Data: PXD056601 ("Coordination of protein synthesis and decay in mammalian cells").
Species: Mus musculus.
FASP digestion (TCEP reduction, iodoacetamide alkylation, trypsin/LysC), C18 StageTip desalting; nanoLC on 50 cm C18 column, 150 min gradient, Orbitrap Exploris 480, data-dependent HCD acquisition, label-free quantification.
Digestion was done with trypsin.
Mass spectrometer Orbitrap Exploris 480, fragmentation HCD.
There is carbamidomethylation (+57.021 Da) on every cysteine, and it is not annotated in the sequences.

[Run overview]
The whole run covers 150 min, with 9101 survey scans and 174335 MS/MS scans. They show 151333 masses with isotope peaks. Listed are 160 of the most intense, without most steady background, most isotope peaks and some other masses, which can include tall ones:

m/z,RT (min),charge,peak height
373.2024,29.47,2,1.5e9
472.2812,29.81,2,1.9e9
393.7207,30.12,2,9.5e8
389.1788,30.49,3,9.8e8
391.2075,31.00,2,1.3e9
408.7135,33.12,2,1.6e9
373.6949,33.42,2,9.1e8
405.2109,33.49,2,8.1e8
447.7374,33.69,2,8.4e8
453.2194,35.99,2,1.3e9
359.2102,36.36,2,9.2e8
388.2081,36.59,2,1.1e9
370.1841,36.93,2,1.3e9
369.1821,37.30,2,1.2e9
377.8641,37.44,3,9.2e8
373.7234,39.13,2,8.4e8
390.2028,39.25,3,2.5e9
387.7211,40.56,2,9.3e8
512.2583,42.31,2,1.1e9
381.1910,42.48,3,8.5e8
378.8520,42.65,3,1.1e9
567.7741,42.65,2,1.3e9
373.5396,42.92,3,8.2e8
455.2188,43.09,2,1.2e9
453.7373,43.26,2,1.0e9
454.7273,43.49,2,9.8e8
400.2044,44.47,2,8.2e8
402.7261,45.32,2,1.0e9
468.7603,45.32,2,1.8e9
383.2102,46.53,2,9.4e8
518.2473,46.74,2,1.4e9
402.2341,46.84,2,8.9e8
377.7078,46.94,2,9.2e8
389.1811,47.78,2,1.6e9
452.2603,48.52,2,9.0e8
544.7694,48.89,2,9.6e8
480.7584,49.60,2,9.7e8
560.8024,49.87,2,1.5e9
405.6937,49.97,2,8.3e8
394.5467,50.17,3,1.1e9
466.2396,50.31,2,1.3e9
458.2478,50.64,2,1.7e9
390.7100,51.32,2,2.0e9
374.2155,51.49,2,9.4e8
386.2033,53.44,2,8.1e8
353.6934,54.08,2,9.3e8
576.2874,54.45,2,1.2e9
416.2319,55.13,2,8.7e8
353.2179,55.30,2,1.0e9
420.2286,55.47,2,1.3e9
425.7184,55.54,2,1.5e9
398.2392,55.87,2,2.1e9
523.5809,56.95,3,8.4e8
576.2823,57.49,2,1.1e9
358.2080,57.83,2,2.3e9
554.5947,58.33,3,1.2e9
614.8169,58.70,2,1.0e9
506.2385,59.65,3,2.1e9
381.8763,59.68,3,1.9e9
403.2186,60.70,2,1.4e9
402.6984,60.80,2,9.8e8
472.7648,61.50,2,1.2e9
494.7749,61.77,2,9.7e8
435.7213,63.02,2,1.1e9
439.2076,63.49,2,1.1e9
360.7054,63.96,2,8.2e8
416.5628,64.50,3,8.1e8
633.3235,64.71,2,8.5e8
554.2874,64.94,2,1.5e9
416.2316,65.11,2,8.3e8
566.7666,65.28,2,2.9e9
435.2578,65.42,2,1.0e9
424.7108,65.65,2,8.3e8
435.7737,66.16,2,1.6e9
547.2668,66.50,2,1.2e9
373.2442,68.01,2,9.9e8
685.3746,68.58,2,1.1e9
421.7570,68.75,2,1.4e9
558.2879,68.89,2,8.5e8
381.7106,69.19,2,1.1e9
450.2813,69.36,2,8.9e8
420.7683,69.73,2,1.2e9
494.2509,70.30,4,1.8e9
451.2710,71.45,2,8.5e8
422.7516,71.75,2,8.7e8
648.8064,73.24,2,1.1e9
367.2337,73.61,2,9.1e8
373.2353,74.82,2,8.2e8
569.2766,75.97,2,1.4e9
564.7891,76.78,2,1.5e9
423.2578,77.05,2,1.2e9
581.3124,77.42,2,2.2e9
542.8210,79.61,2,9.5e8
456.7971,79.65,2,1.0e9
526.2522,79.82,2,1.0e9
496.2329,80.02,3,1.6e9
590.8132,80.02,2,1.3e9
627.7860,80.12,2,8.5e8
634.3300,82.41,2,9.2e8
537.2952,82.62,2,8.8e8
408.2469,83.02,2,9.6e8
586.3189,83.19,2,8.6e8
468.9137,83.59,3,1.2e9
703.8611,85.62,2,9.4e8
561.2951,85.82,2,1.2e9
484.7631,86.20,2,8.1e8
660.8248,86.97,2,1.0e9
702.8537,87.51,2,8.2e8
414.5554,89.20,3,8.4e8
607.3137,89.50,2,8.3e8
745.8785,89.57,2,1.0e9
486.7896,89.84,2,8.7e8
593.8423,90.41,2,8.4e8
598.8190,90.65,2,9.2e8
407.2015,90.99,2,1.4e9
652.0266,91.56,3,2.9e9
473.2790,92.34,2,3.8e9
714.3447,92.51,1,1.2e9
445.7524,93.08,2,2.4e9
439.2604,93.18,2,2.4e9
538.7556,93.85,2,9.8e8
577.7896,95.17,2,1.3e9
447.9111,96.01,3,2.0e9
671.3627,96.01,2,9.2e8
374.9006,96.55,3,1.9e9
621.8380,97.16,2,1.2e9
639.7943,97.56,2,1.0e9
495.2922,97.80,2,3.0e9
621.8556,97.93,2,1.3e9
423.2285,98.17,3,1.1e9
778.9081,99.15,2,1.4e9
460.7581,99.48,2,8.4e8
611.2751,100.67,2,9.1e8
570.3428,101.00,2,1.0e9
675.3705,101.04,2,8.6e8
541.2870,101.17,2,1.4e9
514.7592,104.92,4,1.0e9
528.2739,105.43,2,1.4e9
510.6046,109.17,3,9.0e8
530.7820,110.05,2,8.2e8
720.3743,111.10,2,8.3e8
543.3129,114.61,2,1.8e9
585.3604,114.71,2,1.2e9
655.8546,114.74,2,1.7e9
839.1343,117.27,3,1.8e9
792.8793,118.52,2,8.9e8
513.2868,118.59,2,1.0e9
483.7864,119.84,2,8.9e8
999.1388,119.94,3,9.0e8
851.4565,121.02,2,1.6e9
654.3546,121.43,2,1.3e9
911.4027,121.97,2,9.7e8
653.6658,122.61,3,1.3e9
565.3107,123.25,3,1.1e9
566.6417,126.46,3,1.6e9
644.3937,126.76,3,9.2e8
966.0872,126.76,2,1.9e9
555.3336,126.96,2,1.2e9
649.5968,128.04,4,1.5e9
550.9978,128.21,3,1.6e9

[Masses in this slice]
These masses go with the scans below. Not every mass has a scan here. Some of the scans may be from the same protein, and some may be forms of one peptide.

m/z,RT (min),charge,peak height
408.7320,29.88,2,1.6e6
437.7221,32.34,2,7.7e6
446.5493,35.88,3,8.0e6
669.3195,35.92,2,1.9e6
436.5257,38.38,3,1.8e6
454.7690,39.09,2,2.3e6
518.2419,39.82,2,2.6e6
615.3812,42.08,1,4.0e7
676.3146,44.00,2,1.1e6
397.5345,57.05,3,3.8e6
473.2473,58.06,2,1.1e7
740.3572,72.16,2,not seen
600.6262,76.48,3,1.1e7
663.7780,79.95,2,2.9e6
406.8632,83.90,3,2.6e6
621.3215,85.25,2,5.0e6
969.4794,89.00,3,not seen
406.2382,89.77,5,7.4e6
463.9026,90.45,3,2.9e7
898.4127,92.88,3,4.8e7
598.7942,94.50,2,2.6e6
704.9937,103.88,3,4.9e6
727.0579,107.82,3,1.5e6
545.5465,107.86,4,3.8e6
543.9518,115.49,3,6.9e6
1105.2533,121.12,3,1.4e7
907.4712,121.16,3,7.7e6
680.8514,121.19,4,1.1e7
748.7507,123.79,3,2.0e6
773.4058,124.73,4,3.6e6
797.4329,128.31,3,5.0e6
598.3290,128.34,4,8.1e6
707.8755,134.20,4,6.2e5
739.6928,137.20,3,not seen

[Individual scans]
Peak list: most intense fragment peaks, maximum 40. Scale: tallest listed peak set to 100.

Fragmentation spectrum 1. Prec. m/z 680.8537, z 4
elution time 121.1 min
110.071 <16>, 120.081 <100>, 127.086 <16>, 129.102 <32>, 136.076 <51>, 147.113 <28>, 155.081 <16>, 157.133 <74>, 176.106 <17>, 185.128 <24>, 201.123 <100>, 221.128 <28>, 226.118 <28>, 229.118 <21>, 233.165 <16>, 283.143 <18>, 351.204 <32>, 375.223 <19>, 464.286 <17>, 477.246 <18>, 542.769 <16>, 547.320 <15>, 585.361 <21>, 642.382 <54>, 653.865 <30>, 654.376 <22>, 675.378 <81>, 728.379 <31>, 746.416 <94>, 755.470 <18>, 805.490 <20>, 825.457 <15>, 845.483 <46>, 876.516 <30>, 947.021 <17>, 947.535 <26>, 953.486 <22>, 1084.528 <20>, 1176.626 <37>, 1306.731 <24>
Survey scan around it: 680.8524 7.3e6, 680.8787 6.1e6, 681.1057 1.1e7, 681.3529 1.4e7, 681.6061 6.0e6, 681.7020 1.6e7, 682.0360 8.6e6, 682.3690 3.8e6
Assignments: 110.071 = H immonium; 129.102 = y(1)-H2O; 147.113 = y(1); 201.123 = a(2); 229.118 = b(2); 375.223 = y(3); 585.361 = y(5); 642.382 = y(6); 755.470 = y(7)
Leading candidate: DIEIIHEELQLKDEEMIGPILDK - good, 90%
Likely interfering peptide: VAMANIQPQMLVAGATSIAR, charge 3, m/z 681.37; its peaks: 547.320 = y(5); 675.378 = y(7); 728.379 = b(7); 746.416 = y(8); 845.483 = y(9); 953.486 = b(9); 1084.528 = b(10)

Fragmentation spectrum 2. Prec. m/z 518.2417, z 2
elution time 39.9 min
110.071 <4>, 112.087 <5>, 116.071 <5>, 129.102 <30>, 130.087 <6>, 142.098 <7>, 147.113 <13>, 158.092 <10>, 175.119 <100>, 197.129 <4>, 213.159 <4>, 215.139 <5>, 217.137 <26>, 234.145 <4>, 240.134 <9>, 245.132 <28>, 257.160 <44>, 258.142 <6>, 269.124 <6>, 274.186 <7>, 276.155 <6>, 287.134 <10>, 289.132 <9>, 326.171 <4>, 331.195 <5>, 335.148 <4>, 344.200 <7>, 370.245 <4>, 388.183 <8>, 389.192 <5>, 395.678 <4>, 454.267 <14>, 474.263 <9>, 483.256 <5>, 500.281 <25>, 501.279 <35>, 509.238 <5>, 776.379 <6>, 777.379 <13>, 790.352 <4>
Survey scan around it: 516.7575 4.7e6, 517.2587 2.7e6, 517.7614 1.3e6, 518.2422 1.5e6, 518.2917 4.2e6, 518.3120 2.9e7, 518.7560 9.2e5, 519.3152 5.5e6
Assignments: 129.102 = y(1)-H2O; 130.087 = y(1)-NH3; 147.113 = y(1); 234.145 = y(2); 331.195 = y(3); 509.238 = p-H2O++
Leading candidate: QSCELSPSK - fair, 75%; or another sequence or form - speculative, 25%

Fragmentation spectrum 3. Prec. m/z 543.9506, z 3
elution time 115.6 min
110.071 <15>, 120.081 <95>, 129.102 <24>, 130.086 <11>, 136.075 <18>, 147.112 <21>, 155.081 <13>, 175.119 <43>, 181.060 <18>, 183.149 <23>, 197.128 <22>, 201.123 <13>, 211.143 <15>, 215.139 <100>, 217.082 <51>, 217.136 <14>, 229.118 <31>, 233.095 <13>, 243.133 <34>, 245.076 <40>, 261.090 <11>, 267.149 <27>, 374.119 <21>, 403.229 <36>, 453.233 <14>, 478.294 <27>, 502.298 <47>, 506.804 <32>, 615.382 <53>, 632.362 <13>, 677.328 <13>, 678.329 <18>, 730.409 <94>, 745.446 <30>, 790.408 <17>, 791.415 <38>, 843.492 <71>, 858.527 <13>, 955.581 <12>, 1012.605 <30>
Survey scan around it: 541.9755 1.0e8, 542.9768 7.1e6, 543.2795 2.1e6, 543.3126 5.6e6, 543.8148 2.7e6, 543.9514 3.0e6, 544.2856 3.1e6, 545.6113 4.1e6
Assignments: 129.102 = y(1)-H2O; 130.086 = y(1)-NH3; 147.112 = y(1); 217.082 = a(2); 245.076 = b(2); 374.119 = b(3); 478.294 = y(8)++; 506.804 = y(9)++; 632.362 = y(5); 745.446 = y(6); 858.527 = y(7); 955.581 = y(8); 1012.605 = y(9)
Leading candidate: DEEMIGPILDKLEK - firm, 99%
Likely interfering peptide: EIIDLVLDR, charge 2, m/z 543.31; its peaks: 175.119 = y(1); 243.133 = b(2); 403.229 = y(3); 502.298 = y(4); 615.382 = y(5); 730.409 = y(6); 843.492 = y(7)

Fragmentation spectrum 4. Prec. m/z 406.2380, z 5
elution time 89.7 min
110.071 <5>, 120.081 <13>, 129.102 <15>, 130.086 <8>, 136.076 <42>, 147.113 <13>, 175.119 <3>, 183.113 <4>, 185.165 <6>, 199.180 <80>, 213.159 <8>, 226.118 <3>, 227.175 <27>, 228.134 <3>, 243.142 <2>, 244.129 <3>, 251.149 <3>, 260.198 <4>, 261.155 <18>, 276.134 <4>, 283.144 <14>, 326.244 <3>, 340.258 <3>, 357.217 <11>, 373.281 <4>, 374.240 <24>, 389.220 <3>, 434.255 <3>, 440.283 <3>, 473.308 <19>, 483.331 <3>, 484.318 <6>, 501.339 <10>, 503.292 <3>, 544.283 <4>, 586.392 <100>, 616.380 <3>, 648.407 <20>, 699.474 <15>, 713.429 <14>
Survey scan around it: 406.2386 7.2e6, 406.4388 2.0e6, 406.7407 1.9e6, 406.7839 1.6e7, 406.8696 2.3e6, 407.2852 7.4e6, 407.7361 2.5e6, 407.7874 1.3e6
Assignments: 110.071 = H immonium; 129.102 = y(1)-H2O; 130.086 = y(1)-NH3; 147.113 = y(1); 228.134 = b(2); 434.255 = y(11)+++
Leading candidate: QVSSLVLHIEEAHKLPVK - tentative, 60%; or another sequence or form - tentative, 40%

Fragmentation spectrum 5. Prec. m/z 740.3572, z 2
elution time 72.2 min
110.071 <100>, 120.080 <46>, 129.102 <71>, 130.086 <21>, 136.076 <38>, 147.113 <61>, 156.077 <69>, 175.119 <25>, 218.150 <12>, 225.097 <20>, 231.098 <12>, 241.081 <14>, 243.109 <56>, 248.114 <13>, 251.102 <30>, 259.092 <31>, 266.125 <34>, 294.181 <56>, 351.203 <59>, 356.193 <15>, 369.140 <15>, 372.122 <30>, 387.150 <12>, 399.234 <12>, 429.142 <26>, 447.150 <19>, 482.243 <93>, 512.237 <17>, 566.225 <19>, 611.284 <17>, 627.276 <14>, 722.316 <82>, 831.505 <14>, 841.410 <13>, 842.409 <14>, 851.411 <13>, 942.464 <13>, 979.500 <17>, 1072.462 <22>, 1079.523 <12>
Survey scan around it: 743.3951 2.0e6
Assignments: 110.071 = H immonium; 120.080 = F immonium; 156.077 = y(1); 225.097 = y(2)-H2O; 243.109 = y(2); 248.114 = b(3)-H2O; 266.125 = b(3); 356.193 = y(3); 841.410 = y(8)-NH3; 842.409 = y(8)-NH3 M+1
Leading candidate: GAHNGQGLGNAFLSH - fair, 70%; or another sequence or form - speculative, 30%

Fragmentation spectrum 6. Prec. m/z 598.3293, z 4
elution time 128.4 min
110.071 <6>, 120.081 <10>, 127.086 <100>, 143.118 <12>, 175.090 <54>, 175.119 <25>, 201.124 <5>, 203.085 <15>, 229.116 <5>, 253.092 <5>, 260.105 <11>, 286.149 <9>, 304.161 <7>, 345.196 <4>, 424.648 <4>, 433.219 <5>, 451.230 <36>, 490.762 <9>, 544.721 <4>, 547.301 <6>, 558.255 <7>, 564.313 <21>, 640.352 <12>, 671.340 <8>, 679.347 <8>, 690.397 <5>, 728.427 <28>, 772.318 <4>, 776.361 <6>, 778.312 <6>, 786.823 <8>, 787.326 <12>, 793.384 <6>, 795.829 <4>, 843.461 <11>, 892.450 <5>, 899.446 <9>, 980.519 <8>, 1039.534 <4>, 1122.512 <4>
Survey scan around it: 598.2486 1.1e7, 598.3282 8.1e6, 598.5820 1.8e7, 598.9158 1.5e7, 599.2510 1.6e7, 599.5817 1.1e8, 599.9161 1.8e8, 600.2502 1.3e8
Assignments: 110.071 = H immonium; 175.119 = y(1); 490.762 = y(8)++; 547.301 = y(9)++; 558.255 = b(5); 640.352 = y(11)++; 671.340 = b(6); 728.427 = y(6); 843.461 = y(7); 899.446 = b(8); 980.519 = y(8)
Leading candidate: AKDQDILDLVSVLHDPETLLR - good, 90%

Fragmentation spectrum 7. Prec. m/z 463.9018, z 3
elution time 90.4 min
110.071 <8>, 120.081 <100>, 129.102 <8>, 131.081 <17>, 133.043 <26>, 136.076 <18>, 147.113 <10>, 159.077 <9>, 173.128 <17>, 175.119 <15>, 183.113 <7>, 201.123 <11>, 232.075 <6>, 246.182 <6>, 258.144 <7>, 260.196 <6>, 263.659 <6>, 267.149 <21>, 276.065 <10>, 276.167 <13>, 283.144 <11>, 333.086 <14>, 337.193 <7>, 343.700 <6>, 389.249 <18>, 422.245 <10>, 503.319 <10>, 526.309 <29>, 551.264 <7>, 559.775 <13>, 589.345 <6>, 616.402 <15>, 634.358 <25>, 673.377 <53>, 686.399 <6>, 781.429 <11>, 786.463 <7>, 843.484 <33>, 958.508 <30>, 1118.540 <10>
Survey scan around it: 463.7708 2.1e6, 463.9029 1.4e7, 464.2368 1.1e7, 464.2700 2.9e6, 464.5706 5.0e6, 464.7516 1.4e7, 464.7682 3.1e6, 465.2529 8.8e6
Assignments: 110.071 = H immonium; 120.081 = F immonium; 131.081 = SA-CO internal; 133.043 = C(cam) immonium; 159.077 = SA internal; 173.128 = a(2); 175.119 = y(1); 183.113 = b(2)-H2O; 201.123 = b(2); 232.075 = AC internal; 263.659 = y(4)++; 276.065 = CD internal; 276.167 = y(2); 333.086 = CDG internal; 337.193 = y(5)++; 389.249 = y(3); 422.245 = y(7)++; 526.309 = y(4); 551.264 = y(9)-NH3++; 559.775 = y(9)++; 673.377 = y(5); 786.463 = y(6); 843.484 = y(7); 958.508 = y(8); 1118.540 = y(9)
Leading candidate: ISACDGIFHLTR - firm, 99%

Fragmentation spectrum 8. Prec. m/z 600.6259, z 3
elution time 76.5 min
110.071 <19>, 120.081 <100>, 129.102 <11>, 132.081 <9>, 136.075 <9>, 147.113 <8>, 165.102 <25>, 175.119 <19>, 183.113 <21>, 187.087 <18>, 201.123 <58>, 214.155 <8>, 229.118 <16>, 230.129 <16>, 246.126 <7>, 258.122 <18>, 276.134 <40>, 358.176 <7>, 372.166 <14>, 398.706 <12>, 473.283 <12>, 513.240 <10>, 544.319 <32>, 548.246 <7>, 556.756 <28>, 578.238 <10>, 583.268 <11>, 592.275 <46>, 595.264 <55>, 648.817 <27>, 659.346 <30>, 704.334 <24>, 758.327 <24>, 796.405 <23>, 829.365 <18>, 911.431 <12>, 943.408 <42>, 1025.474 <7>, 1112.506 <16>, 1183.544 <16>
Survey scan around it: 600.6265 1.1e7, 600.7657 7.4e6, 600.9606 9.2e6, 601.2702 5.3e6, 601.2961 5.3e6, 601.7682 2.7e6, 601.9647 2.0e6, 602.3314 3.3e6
Assignments: 110.071 = H immonium; 120.081 = F immonium; 175.119 = y(1); 201.123 = a(2); 229.118 = b(2); 276.134 = FQ internal; 358.176 = b(3)-H2O; 398.706 = y(7)++; 473.283 = y(4); 513.240 = y(9)++; 544.319 = y(5); 548.246 = y(10)-NH3++; 556.756 = y(10)++; 583.268 = y(11)-H2O++; 592.275 = y(11)++; 648.817 = y(12)++; 659.346 = y(6); 704.334 = y(13)-NH3++; 796.405 = y(7); 911.431 = y(8); 1025.474 = y(9); 1112.506 = y(10); 1183.544 = y(11)
Leading candidate: EVFQIASNDHDAAINR - firm, 99%
Likely interfering peptide: AWNAYPYCR, charge 2, m/z 600.77; its peaks: 258.122 = b(2); 372.166 = b(3); 595.264 = y(4); 758.327 = y(5); 829.365 = y(6); 943.408 = y(7)

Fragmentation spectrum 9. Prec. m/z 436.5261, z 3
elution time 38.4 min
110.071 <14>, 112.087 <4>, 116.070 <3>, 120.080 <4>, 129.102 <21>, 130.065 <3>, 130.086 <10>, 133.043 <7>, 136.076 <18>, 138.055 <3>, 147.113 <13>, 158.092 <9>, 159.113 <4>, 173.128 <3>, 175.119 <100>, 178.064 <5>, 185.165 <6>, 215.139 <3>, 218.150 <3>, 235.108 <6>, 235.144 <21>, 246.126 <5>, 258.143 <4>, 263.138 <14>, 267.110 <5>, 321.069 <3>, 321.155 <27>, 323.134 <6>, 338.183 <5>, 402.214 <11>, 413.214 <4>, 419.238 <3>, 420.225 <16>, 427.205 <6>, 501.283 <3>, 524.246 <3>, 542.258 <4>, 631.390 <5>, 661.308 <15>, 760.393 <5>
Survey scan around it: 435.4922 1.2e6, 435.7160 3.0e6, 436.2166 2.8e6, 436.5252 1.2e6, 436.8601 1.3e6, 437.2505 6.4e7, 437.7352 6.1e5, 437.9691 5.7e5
Assignments: 110.071 = H immonium; 129.102 = y(1)-H2O; 130.086 = y(1)-NH3; 133.043 = a(1); 136.076 = Y immonium; 147.113 = y(1); 218.150 = y(2); 321.069 = b(2)
Leading candidate: CCLYNNHQAK - good, 90%

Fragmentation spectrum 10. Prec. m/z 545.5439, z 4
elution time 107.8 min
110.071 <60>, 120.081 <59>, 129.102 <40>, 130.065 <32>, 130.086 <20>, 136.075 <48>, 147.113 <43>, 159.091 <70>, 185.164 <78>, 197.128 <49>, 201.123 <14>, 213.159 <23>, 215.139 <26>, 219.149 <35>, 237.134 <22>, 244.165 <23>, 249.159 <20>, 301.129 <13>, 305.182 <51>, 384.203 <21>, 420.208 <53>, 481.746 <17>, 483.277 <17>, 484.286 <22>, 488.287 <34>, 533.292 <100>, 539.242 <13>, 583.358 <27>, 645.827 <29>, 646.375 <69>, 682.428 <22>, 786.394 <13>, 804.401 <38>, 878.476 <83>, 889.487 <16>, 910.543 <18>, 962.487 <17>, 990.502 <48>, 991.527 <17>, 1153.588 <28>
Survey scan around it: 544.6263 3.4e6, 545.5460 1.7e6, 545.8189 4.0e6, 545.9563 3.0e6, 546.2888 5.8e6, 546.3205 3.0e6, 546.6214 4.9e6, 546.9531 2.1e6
Assignments: 110.071 = H immonium; 129.102 = y(1)-H2O; 130.086 = y(1)-NH3; 147.113 = y(1); 215.139 = a(2); 484.286 = y(4); 539.242 = b(5)-H2O; 583.358 = y(5); 682.428 = y(6); 910.543 = y(8)
Leading candidate: ELENALEKNEVDLVVHSLK - good, 90%
Likely interfering peptide: VFVHYTGWLLDGTK, charge 3, m/z 545.96; its peaks: 305.182 = y(3); 420.208 = y(4); 533.292 = y(5); 646.375 = y(6); 804.401 = b(7); 889.487 = y(8); 1153.588 = y(10)

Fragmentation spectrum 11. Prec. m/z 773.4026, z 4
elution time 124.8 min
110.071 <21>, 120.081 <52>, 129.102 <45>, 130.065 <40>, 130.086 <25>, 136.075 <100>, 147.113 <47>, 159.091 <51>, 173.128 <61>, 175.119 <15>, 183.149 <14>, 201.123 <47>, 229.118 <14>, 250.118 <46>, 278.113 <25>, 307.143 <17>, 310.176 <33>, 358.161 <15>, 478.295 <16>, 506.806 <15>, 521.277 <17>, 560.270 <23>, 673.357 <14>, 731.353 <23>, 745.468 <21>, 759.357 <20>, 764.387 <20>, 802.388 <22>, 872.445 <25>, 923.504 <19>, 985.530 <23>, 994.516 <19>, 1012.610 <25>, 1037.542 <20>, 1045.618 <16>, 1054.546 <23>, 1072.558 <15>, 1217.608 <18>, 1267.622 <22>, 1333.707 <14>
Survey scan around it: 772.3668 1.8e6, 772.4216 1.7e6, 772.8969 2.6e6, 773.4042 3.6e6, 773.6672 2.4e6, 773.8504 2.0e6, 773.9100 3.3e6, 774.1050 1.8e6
Against scan 3, the neutral mass is about 1460.75 Da heavier. Shared peaks include that scan's y(1), y(8)++, y(9) and y(9)++.
Assignments: 110.071 = H immonium; 129.102 = y(1)-H2O; 130.086 = y(1)-NH3; 147.113 = y(1); 201.123 = a(2); 229.118 = b(2); 358.161 = b(3); 478.295 = y(8)++; 506.806 = y(9)++; 1012.610 = y(9); 1333.707 = b(11)
Leading candidate: DIEIIHEELQLKDEEMIGPILDKLEK - tentative, 60%; or another sequence or form - tentative, 40%

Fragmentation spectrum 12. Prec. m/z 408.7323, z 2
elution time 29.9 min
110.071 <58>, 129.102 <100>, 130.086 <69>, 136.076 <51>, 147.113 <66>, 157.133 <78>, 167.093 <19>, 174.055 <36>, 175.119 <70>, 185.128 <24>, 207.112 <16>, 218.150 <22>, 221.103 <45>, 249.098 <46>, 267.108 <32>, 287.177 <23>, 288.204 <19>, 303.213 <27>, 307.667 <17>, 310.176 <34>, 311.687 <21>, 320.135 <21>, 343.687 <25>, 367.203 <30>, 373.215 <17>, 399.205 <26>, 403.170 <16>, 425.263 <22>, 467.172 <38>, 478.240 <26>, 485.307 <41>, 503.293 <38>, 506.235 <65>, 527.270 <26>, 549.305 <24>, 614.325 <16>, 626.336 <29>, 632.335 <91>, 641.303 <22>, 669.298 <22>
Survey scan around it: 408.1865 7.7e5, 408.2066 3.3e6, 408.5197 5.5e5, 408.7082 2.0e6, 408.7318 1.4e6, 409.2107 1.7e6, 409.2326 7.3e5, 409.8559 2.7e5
Assignments: 157.133 = a(2); 175.119 = y(1); 185.128 = b(2); 303.213 = y(2); 307.667 = y(5)-H2O++; 373.215 = y(6)++; 503.293 = y(4); 614.325 = y(5)-H2O; 632.335 = y(5)
Leading candidate: ALEAEKR - firm, 99%

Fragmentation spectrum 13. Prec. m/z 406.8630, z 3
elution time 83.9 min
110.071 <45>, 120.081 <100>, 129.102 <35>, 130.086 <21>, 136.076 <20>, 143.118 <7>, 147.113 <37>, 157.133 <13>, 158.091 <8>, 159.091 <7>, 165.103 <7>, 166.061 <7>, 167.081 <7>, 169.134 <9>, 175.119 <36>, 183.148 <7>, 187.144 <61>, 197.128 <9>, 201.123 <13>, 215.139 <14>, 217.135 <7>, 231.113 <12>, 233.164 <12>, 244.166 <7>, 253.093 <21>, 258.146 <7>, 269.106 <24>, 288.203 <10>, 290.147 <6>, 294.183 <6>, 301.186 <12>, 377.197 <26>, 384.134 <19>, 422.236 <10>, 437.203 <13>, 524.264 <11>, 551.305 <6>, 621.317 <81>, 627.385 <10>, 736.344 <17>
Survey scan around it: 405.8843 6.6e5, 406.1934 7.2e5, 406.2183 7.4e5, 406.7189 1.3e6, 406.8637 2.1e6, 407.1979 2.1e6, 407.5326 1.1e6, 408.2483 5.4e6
Assignments: 110.071 = H immonium; 120.081 = F immonium; 158.091 = y(1)-NH3; 175.119 = y(1); 187.144 = a(2); 197.128 = b(2)-H2O; 215.139 = b(2); 253.093 = HD internal; 269.106 = MH internal; 377.197 = y(3); 384.134 = MHD internal; 437.203 = y(7)++; 524.264 = y(4); 621.317 = y(5); 736.344 = y(6)
Leading candidate: TIMHDPFAMR - firm, 99%

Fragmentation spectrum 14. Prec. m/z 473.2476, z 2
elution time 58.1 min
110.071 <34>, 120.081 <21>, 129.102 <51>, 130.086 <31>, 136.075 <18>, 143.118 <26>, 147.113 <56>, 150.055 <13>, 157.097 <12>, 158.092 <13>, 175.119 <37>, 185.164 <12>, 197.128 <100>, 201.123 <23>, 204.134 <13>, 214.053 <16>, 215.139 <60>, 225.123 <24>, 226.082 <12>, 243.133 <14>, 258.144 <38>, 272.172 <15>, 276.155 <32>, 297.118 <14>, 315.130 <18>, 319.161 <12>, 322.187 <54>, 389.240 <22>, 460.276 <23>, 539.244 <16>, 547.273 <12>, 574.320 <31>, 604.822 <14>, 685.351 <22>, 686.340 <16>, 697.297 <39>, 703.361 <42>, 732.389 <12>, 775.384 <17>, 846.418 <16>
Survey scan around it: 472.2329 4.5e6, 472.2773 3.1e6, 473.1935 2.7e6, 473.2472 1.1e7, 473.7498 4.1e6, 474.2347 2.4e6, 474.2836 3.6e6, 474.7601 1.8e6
Assignments: 129.102 = y(1)-H2O; 130.086 = y(1)-NH3; 147.113 = y(1); 215.139 = a(2); 225.123 = b(2)-H2O; 243.133 = b(2); 258.144 = y(2)-H2O; 276.155 = y(2); 297.118 = ENA-H2O internal; 315.130 = ENA internal; 389.240 = y(3); 460.276 = y(4); 539.244 = b(5)-H2O; 574.320 = y(5); 685.351 = y(6)-H2O; 686.340 = y(6)-NH3; 703.361 = y(6)
Leading candidate: ELENALEK - firm, 99%

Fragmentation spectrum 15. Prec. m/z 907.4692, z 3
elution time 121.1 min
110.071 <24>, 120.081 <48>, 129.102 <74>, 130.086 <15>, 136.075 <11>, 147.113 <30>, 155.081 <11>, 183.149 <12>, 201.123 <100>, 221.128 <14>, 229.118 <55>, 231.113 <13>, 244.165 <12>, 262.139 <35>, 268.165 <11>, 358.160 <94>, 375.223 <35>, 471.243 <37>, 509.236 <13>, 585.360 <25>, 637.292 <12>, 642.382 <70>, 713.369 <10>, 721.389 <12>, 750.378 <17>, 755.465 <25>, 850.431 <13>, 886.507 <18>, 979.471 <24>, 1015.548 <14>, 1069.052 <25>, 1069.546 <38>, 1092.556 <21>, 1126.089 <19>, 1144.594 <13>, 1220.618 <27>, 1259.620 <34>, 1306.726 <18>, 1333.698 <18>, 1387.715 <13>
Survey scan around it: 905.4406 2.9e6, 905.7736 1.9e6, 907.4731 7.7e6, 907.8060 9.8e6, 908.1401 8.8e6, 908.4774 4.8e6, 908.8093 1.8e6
Same neutral mass as scan 1, in a different charge state and at about the same time. Shared peaks include that scan's b(2), y(1), y(3), y(5), y(6) and y(7).
Assignments: 110.071 = H immonium; 129.102 = y(1)-H2O; 130.086 = y(1)-NH3; 147.113 = y(1); 155.081 = GP internal; 201.123 = a(2); 229.118 = b(2); 262.139 = y(2); 268.165 = IGP internal; 358.160 = b(3); 375.223 = y(3); 471.243 = b(4); 509.236 = IHEE internal; 585.360 = y(5); 642.382 = y(6); 721.389 = b(6); 755.465 = y(7); 850.431 = b(7); 886.507 = y(8); 979.471 = b(8); 1015.548 = y(9); 1069.052 = y(18)++; 1069.546 = y(18)++ M+1; 1092.556 = b(9); 1144.594 = y(10); 1220.618 = b(10); 1259.620 = y(11); 1333.698 = b(11); 1387.715 = y(12)
Leading candidate: DIEIIHEELQLKDEEMIGPILDK - firm, 99%

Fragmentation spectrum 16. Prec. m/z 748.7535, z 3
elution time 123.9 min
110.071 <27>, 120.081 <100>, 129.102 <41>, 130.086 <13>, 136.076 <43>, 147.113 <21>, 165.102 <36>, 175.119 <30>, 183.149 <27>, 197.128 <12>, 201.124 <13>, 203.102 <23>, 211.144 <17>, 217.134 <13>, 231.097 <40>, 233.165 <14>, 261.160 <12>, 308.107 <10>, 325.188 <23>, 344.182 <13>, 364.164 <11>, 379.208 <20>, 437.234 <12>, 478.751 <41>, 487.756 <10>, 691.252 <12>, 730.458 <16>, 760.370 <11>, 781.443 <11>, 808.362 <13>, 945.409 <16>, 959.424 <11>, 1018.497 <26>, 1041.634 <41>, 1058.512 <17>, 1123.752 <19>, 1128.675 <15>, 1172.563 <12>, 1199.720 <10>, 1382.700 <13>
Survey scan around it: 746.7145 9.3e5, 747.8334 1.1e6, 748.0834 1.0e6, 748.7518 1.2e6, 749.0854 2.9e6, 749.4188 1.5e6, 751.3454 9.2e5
Assignments: 110.071 = H immonium; 175.119 = y(1); 231.097 = b(4)++; 437.234 = b(8)++; 478.751 = b(9)-H2O++; 487.756 = b(9)++; 730.458 = y(6); 760.370 = b(7); 1041.634 = y(9); 1128.675 = y(10); 1199.720 = y(11)
Leading candidate: HDHAVSLLTAASPTISLLLER - good, 90%

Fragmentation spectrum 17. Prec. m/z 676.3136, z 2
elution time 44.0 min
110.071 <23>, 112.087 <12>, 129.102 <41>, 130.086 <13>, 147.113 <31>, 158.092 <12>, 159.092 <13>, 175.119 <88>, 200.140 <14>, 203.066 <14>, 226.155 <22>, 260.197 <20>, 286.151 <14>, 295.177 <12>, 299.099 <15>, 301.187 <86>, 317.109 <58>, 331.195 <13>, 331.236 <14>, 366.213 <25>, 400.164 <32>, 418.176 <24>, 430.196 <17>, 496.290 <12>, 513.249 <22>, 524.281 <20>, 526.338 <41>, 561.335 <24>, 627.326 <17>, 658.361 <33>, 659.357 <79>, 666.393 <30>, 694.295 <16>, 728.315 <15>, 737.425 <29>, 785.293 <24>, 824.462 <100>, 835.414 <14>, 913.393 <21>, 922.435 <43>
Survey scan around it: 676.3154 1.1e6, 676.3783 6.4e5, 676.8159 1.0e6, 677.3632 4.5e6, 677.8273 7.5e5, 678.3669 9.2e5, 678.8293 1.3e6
Assignments: no ion series assigned
Leading candidate: unassigned

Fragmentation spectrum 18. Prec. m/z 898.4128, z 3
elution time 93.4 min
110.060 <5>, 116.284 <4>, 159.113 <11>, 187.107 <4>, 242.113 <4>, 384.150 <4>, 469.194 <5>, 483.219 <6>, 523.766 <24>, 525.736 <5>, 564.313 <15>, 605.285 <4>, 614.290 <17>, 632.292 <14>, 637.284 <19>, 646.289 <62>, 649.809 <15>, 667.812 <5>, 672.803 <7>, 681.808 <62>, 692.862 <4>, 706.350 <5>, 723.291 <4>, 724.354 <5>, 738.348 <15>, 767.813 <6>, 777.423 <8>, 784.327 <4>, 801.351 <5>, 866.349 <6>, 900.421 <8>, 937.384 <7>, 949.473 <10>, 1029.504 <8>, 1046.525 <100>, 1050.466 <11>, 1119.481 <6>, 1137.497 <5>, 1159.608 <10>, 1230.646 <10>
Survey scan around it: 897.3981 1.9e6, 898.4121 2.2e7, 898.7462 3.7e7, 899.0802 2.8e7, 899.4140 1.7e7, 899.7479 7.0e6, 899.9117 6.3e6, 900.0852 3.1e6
Assignments: no ion series assigned
Leading candidate: unknown

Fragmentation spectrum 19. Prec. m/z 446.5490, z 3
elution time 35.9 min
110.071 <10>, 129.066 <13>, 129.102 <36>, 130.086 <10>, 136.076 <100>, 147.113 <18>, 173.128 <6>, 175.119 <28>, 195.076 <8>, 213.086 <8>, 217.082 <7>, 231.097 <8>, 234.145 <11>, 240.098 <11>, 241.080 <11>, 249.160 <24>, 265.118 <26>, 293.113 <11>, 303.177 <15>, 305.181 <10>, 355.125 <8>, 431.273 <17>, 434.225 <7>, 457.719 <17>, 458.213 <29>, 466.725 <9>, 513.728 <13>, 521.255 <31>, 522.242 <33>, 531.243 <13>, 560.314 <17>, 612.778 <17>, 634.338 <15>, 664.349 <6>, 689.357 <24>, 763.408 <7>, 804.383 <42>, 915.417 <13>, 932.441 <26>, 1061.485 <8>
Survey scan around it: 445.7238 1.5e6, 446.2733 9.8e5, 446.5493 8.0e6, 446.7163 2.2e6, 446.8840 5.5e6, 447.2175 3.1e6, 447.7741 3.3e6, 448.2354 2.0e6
Assignments: 136.076 = Y immonium; 175.119 = y(1); 249.160 = a(2); 265.118 = YE-CO internal; 293.113 = YE internal; 303.177 = y(2); 431.273 = y(3); 457.719 = y(7)-H2O++; 458.213 = y(7)-NH3++; 466.725 = y(7)++; 522.242 = y(8)-H2O++; 531.243 = y(8)++; 560.314 = y(4); 612.778 = y(9)++; 689.357 = y(5); 804.383 = y(6); 915.417 = y(7)-NH3; 932.441 = y(7); 1061.485 = y(8)
Leading candidate: IYEQDEEKQR - firm, 99%
Likely interfering peptide: EELSEASK, charge 2, m/z 446.72; its peaks: 147.113 = y(1); 234.145 = y(2); 305.181 = y(3); 434.225 = y(4); 521.255 = y(5); 634.338 = y(6)

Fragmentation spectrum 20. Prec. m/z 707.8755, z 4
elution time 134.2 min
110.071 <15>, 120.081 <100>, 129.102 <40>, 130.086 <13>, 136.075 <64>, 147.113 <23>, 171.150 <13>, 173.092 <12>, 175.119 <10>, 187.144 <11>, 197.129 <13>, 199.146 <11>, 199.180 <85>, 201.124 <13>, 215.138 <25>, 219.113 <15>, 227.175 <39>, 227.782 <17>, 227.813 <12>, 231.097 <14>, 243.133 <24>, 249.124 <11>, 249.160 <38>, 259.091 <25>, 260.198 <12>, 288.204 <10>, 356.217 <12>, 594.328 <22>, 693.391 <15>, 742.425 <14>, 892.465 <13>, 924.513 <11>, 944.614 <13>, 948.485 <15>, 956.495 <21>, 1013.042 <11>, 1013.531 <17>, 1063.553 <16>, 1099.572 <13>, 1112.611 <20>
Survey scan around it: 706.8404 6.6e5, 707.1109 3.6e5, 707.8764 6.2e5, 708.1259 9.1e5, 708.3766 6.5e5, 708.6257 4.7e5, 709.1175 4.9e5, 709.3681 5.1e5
Assignments: 110.071 = H immonium; 120.081 = F immonium; 129.102 = y(1)-H2O; 130.086 = y(1)-NH3; 147.113 = y(1); 173.092 = AT internal; 187.144 = y(3)++; 197.129 = TL-H2O internal; 199.180 = a(2); 215.138 = TL internal; 219.113 = FA internal; 227.175 = b(2); 231.097 = EE-CO internal; 243.133 = LE internal; 259.091 = EE internal; 260.198 = y(2); 356.217 = b(3); 742.425 = y(6); 892.465 = y(16)++; 956.495 = y(17)++; 1013.042 = y(18)++; 1063.553 = y(19)++; 1112.611 = y(10)
Leading candidate: ILEEFATLQDEAEKVDAALHTMLLK - good, 90%

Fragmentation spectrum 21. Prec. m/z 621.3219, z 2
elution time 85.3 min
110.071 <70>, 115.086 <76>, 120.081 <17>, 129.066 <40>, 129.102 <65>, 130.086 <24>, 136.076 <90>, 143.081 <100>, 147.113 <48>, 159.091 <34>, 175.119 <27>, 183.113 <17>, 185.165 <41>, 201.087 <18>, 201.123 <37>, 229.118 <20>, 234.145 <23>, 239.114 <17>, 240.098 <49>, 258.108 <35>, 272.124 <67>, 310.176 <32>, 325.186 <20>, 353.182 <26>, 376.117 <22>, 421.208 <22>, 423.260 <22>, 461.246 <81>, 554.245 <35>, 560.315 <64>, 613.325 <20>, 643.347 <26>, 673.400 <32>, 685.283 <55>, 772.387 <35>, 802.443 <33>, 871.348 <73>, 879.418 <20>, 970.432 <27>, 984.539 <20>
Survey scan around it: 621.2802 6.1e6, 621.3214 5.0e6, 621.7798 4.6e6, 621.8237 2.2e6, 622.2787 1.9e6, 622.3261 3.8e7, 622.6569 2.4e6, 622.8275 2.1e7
Assignments: 129.102 = y(1)-H2O; 130.086 = y(1)-NH3; 136.076 = Y immonium; 147.113 = y(1); 240.098 = b(2)-H2O; 258.108 = b(2); 353.182 = b(3)-H2O; 423.260 = y(3); 643.347 = y(5); 772.387 = y(6); 984.539 = y(8)
Leading candidate: EQIVEGYYLK - firm, 99%
Likely interfering peptide: AAEVWMDEYK, charge 2, m/z 621.28; its peaks: 143.081 = b(2); 272.124 = b(3); 310.176 = y(2); 554.245 = y(4); 685.283 = y(5); 970.432 = y(7)

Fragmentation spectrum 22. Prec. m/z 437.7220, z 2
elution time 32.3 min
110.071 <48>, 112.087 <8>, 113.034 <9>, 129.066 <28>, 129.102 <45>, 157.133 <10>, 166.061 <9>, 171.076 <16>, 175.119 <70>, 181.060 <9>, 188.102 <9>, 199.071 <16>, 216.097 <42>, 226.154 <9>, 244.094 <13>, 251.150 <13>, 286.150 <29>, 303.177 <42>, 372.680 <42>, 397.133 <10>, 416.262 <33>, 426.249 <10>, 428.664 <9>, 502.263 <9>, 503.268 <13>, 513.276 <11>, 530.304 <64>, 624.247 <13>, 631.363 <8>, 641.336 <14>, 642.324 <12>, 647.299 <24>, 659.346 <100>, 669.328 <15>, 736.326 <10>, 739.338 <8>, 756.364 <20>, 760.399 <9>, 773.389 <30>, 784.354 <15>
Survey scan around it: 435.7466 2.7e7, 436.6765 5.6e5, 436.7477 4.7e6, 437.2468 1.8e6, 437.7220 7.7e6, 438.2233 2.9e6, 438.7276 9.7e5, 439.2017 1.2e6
Assignments: 112.087 = R-NH3 immonium; 175.119 = y(1); 188.102 = a(2); 199.071 = b(2)-NH3; 216.097 = b(2); 244.094 = NE internal; 286.150 = y(2)-NH3; 303.177 = y(2); 416.262 = y(3); 513.276 = y(4)-NH3; 530.304 = y(4); 641.336 = y(5)-H2O; 642.324 = y(5)-NH3; 659.346 = y(5); 756.364 = y(6)-NH3; 773.389 = y(6)
Leading candidate: TNENIQR - firm, 98%

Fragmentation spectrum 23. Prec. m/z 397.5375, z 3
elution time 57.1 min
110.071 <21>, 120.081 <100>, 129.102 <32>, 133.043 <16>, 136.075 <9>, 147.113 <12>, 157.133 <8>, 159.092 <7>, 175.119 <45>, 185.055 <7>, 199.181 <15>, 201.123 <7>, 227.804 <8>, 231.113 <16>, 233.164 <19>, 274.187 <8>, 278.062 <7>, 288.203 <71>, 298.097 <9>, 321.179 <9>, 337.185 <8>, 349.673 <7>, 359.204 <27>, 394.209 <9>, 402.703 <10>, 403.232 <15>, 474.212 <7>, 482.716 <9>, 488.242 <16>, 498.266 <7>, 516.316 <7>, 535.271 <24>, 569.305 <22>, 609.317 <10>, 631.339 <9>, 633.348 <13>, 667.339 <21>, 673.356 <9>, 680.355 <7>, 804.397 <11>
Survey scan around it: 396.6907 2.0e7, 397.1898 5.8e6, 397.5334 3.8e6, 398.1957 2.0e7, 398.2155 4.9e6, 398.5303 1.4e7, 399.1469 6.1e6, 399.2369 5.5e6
Assignments: 110.071 = H immonium; 133.043 = C(cam) immonium; 136.075 = Y immonium; 175.119 = y(1); 199.181 = a(2); 402.703 = y(6)++; 474.212 = y(7)-NH3++; 482.716 = y(7)++; 667.339 = y(5); 804.397 = y(6)
Leading candidate: IICHSYLER - firm, 98%

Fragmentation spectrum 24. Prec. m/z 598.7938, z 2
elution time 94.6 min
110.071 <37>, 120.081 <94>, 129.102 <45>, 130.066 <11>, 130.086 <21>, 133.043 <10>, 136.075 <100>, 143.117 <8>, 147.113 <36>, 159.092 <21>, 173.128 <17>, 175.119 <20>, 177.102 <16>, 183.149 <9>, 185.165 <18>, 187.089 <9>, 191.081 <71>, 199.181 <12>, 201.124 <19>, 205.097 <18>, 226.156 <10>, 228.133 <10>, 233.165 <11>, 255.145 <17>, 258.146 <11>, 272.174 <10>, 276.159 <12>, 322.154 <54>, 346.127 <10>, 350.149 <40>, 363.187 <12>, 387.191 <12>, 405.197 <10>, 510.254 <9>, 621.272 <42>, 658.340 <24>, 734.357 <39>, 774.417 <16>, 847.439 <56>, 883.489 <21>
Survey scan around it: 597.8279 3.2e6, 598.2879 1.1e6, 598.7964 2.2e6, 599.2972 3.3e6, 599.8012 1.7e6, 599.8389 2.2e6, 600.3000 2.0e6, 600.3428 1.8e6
Assignments: 129.102 = y(1)-H2O; 130.086 = y(1)-NH3; 136.075 = Y immonium; 147.113 = y(1); 159.092 = W immonium; 173.128 = IS-CO internal; 201.124 = IS internal; 258.146 = y(2)-H2O; 322.154 = a(2); 350.149 = b(2); 387.191 = y(3)-H2O; 405.197 = y(3); 621.272 = y(5); 734.357 = y(6); 847.439 = y(7)
Leading candidate: YWLISEEEK - firm, 99%

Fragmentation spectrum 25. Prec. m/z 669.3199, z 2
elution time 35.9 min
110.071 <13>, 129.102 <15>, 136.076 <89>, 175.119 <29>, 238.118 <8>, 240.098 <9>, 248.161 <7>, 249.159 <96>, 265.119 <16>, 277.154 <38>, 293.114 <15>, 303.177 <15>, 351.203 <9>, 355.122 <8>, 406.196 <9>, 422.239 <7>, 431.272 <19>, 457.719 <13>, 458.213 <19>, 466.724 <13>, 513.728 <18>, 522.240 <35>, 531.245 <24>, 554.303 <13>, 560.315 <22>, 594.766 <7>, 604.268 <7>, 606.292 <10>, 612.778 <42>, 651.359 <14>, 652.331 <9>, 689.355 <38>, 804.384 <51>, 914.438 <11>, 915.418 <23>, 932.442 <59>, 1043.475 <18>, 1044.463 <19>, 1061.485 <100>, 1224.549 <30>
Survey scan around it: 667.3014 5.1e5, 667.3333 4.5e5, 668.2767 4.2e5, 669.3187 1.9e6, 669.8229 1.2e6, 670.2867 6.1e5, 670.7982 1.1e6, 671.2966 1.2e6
Same neutral mass as scan 19, at another charge and at about the same time. Recurring here: scan 19's y(4), y(5), y(6), y(7), y(7)++, y(8), y(8)++ and y(9)++.
Assignments: 136.076 = Y immonium; 175.119 = y(1); 249.159 = a(2); 265.119 = YE-CO internal; 277.154 = b(2); 293.114 = YE internal; 303.177 = y(2); 406.196 = b(3); 431.272 = y(3); 457.719 = y(7)-H2O++; 458.213 = y(7)-NH3++; 466.724 = y(7)++; 522.240 = y(8)-H2O++; 531.245 = y(8)++; 560.315 = y(4); 604.268 = y(9)-NH3++; 612.778 = y(9)++; 689.355 = y(5); 804.384 = y(6); 914.438 = y(7)-H2O; 915.418 = y(7)-NH3; 932.442 = y(7); 1043.475 = y(8)-H2O; 1044.463 = y(8)-NH3; 1061.485 = y(8); 1224.549 = y(9)
Leading candidate: IYEQDEEKQR - firm, 99%

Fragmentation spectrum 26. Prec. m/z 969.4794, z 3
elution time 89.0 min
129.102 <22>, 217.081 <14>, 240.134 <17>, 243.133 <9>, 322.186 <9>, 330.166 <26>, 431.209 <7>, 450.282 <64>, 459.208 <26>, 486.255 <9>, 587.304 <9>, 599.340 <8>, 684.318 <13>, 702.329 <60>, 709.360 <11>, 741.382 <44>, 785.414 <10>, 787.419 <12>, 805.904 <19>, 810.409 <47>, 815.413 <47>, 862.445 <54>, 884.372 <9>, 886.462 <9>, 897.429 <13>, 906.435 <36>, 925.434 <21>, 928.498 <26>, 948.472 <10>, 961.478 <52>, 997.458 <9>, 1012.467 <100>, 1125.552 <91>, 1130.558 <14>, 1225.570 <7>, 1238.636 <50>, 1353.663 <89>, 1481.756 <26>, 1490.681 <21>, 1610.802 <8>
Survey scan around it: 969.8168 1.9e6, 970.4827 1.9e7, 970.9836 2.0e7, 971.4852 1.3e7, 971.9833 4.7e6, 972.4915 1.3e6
Assignments: 486.255 = b(4); 599.340 = b(5); 805.904 = b(13)++; 862.445 = b(14)++; 1610.802 = b(13)
Leading candidate: DLKEILTLKEVFQIASNDHDAAINR plus an iron(III) ion in place of three protons (+52.911 Da), site not determined - speculative, 30%; or another sequence or form - fair, 70%

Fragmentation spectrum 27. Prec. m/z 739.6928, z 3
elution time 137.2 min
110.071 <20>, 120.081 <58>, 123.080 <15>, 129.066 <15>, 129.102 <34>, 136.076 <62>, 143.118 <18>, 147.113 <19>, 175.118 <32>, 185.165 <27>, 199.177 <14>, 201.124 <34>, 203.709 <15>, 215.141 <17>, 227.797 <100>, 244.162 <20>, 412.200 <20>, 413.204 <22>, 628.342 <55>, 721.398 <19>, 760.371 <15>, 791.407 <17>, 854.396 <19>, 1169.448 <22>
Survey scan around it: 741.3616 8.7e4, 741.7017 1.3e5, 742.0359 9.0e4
Assignments: no ion series assigned
Leading candidate: unidentified

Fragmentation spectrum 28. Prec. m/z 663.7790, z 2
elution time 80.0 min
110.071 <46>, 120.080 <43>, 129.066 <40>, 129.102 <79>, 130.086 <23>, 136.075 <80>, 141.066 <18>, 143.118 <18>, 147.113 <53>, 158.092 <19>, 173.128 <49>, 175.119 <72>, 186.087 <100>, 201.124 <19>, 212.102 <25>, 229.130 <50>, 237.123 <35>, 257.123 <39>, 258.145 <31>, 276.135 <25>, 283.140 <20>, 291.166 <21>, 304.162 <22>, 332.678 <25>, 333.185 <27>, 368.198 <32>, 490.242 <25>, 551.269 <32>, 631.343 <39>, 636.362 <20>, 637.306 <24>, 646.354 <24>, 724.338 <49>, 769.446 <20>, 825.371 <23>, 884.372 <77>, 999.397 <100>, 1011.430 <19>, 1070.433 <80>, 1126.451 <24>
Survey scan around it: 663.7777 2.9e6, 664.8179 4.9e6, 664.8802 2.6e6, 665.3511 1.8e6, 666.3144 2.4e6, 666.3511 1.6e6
Assignments: 120.080 = F immonium; 129.066 = b(2); 158.092 = a(3); 175.119 = y(1); 186.087 = b(3); 229.130 = a(4); 257.123 = b(4); 304.162 = y(2); 490.242 = y(3); 637.306 = y(4); 724.338 = y(5); 884.372 = y(6); 999.397 = y(7); 1070.433 = y(8)
Leading candidate: AGGAADCSFWER - firm, 99%

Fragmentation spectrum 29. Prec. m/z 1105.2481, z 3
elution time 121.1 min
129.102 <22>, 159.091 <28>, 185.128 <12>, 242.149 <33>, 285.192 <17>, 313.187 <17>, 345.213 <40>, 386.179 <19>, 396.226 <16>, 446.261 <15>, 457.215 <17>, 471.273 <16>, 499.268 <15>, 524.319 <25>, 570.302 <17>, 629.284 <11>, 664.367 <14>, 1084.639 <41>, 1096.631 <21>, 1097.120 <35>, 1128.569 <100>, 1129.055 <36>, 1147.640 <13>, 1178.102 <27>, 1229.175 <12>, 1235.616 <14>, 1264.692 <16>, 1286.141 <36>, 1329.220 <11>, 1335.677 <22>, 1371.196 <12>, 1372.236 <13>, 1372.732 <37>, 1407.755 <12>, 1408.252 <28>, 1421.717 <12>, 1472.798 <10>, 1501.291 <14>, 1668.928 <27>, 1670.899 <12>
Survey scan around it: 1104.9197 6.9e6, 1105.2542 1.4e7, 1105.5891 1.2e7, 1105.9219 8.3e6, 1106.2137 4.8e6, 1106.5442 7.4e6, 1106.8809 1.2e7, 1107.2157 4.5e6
Assignments: 129.102 = y(1)-H2O; 159.091 = W immonium; 185.128 = b(2); 242.149 = b(3); 285.192 = a(4); 313.187 = b(4); 345.213 = y(3); 446.261 = y(4); 471.273 = a(5); 499.268 = b(5); 570.302 = b(6); 664.367 = y(6); 1084.639 = y(10); 1097.120 = y(21)++; 1147.640 = y(22)++; 1229.175 = y(23)++; 1264.692 = y(24)++; 1329.220 = y(25)++; 1372.732 = y(26)++; 1408.252 = y(27)++; 1472.798 = y(14); 1501.291 = y(28)++; 1668.928 = y(16)
Leading candidate: LAGAWASEAYTPQ[Deamidated]GLKPVSTEAPPIIFATPTK - good, 90%

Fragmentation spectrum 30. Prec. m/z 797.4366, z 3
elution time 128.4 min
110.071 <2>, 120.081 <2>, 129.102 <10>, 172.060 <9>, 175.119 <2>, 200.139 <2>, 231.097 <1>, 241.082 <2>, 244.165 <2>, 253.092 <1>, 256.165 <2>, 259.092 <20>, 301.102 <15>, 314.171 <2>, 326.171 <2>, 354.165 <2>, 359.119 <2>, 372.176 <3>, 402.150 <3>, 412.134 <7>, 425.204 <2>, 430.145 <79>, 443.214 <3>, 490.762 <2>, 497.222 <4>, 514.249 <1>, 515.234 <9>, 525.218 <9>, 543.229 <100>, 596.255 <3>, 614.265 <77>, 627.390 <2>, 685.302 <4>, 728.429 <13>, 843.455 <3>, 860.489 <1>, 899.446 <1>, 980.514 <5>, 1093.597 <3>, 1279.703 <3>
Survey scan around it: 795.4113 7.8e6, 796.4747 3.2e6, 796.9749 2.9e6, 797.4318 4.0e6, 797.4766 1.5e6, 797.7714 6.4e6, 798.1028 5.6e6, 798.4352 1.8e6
Same neutral mass as scan 6, at another charge and at about the same time. The peaks in common include scan 6's b(8), y(1), y(6), y(7), y(8) and y(8)++.
Assignments: 110.071 = H immonium; 175.119 = y(1); 200.139 = b(2); 490.762 = y(8)++; 728.429 = y(6); 843.455 = y(7); 860.489 = y(15)++; 899.446 = b(8); 980.514 = y(8); 1093.597 = y(9); 1279.703 = y(11)
Leading candidate: AKDQDILDLVSVLHDPETLLR - good, 90%

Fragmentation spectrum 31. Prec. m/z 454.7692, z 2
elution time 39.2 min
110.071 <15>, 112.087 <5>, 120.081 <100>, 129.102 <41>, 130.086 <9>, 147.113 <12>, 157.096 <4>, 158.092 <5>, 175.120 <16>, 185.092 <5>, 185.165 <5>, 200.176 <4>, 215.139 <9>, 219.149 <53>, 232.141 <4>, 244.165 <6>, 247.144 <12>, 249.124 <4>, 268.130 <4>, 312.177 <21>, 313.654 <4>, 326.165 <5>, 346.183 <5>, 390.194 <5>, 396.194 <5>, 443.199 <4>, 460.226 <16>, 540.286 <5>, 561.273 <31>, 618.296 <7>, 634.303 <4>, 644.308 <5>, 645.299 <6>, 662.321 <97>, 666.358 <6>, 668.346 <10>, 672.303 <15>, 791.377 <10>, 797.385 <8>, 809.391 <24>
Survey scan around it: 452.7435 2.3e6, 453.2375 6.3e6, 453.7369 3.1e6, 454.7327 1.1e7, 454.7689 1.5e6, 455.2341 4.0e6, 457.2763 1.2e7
Assignments: 110.071 = H immonium; 129.102 = a(2); 130.086 = y(1)-NH3; 147.113 = y(1); 157.096 = b(2); 268.130 = b(3)-NH3; 396.194 = b(4)-NH3
Leading candidate: GVQQHVLK - good, 90%

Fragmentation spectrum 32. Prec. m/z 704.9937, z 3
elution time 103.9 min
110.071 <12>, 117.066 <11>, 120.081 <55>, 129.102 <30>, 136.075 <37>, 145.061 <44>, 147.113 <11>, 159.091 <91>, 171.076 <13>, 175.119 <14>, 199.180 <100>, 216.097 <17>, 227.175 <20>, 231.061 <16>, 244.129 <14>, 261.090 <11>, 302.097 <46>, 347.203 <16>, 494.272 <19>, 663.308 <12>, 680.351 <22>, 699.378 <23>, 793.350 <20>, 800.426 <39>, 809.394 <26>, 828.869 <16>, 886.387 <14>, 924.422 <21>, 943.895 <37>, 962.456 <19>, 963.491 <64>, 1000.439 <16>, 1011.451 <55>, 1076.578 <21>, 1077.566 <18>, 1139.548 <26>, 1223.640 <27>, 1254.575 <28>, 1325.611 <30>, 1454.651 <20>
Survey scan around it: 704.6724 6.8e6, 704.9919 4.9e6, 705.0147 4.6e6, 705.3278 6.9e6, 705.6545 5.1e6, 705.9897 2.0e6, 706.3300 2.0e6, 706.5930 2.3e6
Assignments: 120.081 = F immonium; 159.091 = W immonium; 175.119 = y(1); 199.180 = a(2); 227.175 = b(2); 231.061 = DD internal; 244.129 = DK internal; 261.090 = ME internal; 302.097 = DDA internal; 347.203 = y(3); 494.272 = y(4); 663.308 = y(11)++; 680.351 = y(5); 793.350 = y(13)++; 809.394 = y(6); 828.869 = y(14)++; 886.387 = y(15)++; 924.422 = y(7); 943.895 = y(16)++; 1000.439 = y(17)++; 1011.451 = y(8); 1139.548 = y(9); 1254.575 = y(10); 1325.611 = y(11); 1454.651 = y(12)
Leading candidate: LLDDAMEADKSDEWFATR - good, 90%
Likely interfering peptide: SGAWDESGVFIYTTSNHIK, charge 3, m/z 704.67; its peaks: 145.061 = b(2); 147.113 = y(1); 216.097 = b(3); 699.378 = y(6); 800.426 = y(7); 963.491 = y(8); 1076.578 = y(9); 1223.640 = y(10)

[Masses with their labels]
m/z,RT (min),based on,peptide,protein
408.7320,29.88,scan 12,ALEAEKR,Scrib
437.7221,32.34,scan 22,TNENIQR,Rasa1
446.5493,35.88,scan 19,IYEQDEEKQR,Glod4
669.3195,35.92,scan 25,IYEQDEEKQR,Glod4
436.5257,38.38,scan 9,CCLYNNHQAK,Naa35
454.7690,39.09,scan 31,GVQQHVLK,Rasa1
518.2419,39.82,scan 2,QSCELSPSK (uncertain),"Rasa1, if the peptide is right"
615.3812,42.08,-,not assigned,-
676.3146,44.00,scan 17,not assigned,-
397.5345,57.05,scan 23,IICHSYLER,Incenp
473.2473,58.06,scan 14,ELENALEK,Hmbs
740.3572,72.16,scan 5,GAHNGQGLGNAFLSH (uncertain),"Ola1, if the peptide is right"
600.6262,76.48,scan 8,EVFQIASNDHDAAINR,Appl1
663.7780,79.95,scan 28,AGGAADCSFWER,Psmb5
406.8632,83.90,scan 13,TIMHDPFAMR,Pck2
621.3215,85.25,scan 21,EQIVEGYYLK,Rasa1
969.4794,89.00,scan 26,"DLKEILTLKEVFQIASNDHDAAINR, carrying an iron(III) ion in place of three protons (+52.911 Da) at an undetermined site (only a guess)","Appl1, if the peptide is right"
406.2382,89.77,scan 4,QVSSLVLHIEEAHKLPVK (uncertain),"Rasa1, if the peptide is right"
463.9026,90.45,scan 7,ISACDGIFHLTR,Ola1
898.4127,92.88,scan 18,not assigned,-
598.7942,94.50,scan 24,YWLISEEEK,Fbxo3
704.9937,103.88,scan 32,LLDDAMEADKSDEWFATR,Glod4
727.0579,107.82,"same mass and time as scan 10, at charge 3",ELENALEKNEVDLVVHSLK,Hmbs
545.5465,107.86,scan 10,ELENALEKNEVDLVVHSLK,Hmbs
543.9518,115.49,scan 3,DEEMIGPILDKLEK,Ola1
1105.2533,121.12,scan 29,LAGAWASEAYTPQ[Deamidated]GLKPVSTEAPPIIFATPTK,Cox7a2l
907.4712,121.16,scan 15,DIEIIHEELQLKDEEMIGPILDK,Ola1
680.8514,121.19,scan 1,DIEIIHEELQLKDEEMIGPILDK,Ola1
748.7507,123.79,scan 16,HDHAVSLLTAASPTISLLLER,Scrib
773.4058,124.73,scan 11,DIEIIHEELQLKDEEMIGPILDKLEK (uncertain),"Ola1, if the peptide is right"
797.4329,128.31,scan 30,AKDQDILDLVSVLHDPETLLR,Hmbs
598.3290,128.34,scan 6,AKDQDILDLVSVLHDPETLLR,Hmbs
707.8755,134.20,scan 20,ILEEFATLQDEAEKVDAALHTMLLK,Naa35
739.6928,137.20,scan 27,not assigned,-

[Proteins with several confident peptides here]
- Scans 1, 3, 7 and 15: 3 peptides of Obg-like ATPase 1 (Ola1, Q9CZ30). These scans cover residues 114-125 and 144-169 of its 396 residues. Scans 5 and 11 may belong here too.
- Scans 6, 10, 14 and 30: 3 peptides of Porphobilinogen deaminase (Hmbs, P22907). These scans cover residues 80-98 and 226-246 of its 361 residues.
- Scans 9 and 20: 2 peptides of N-alpha-acetyltransferase 35, NatC auxiliary subunit (Naa35, Q6PHQ8). These scans cover residues 409-418 and 453-477 of its 725 residues.
- Scans 12 and 16: 2 peptides of Protein scribble homolog (Scrib, Q80U72). These scans cover residues 914-934 and 1502-1508 of its 1665 residues.
- Scans 19, 25 and 32: 2 peptides of Glyoxalase domain-containing protein 4 (Glod4, Q9CPV4). These scans cover residues 163-172 and 274-291 of its 298 residues.
- Scans 21, 22 and 31: 3 peptides of Ras GTPase-activating protein 1 (Rasa1, E9PYG6). These scans cover residues 383-389, 420-429 and 1008-1015 of its 1038 residues. Scans 2 and 4 may belong here too.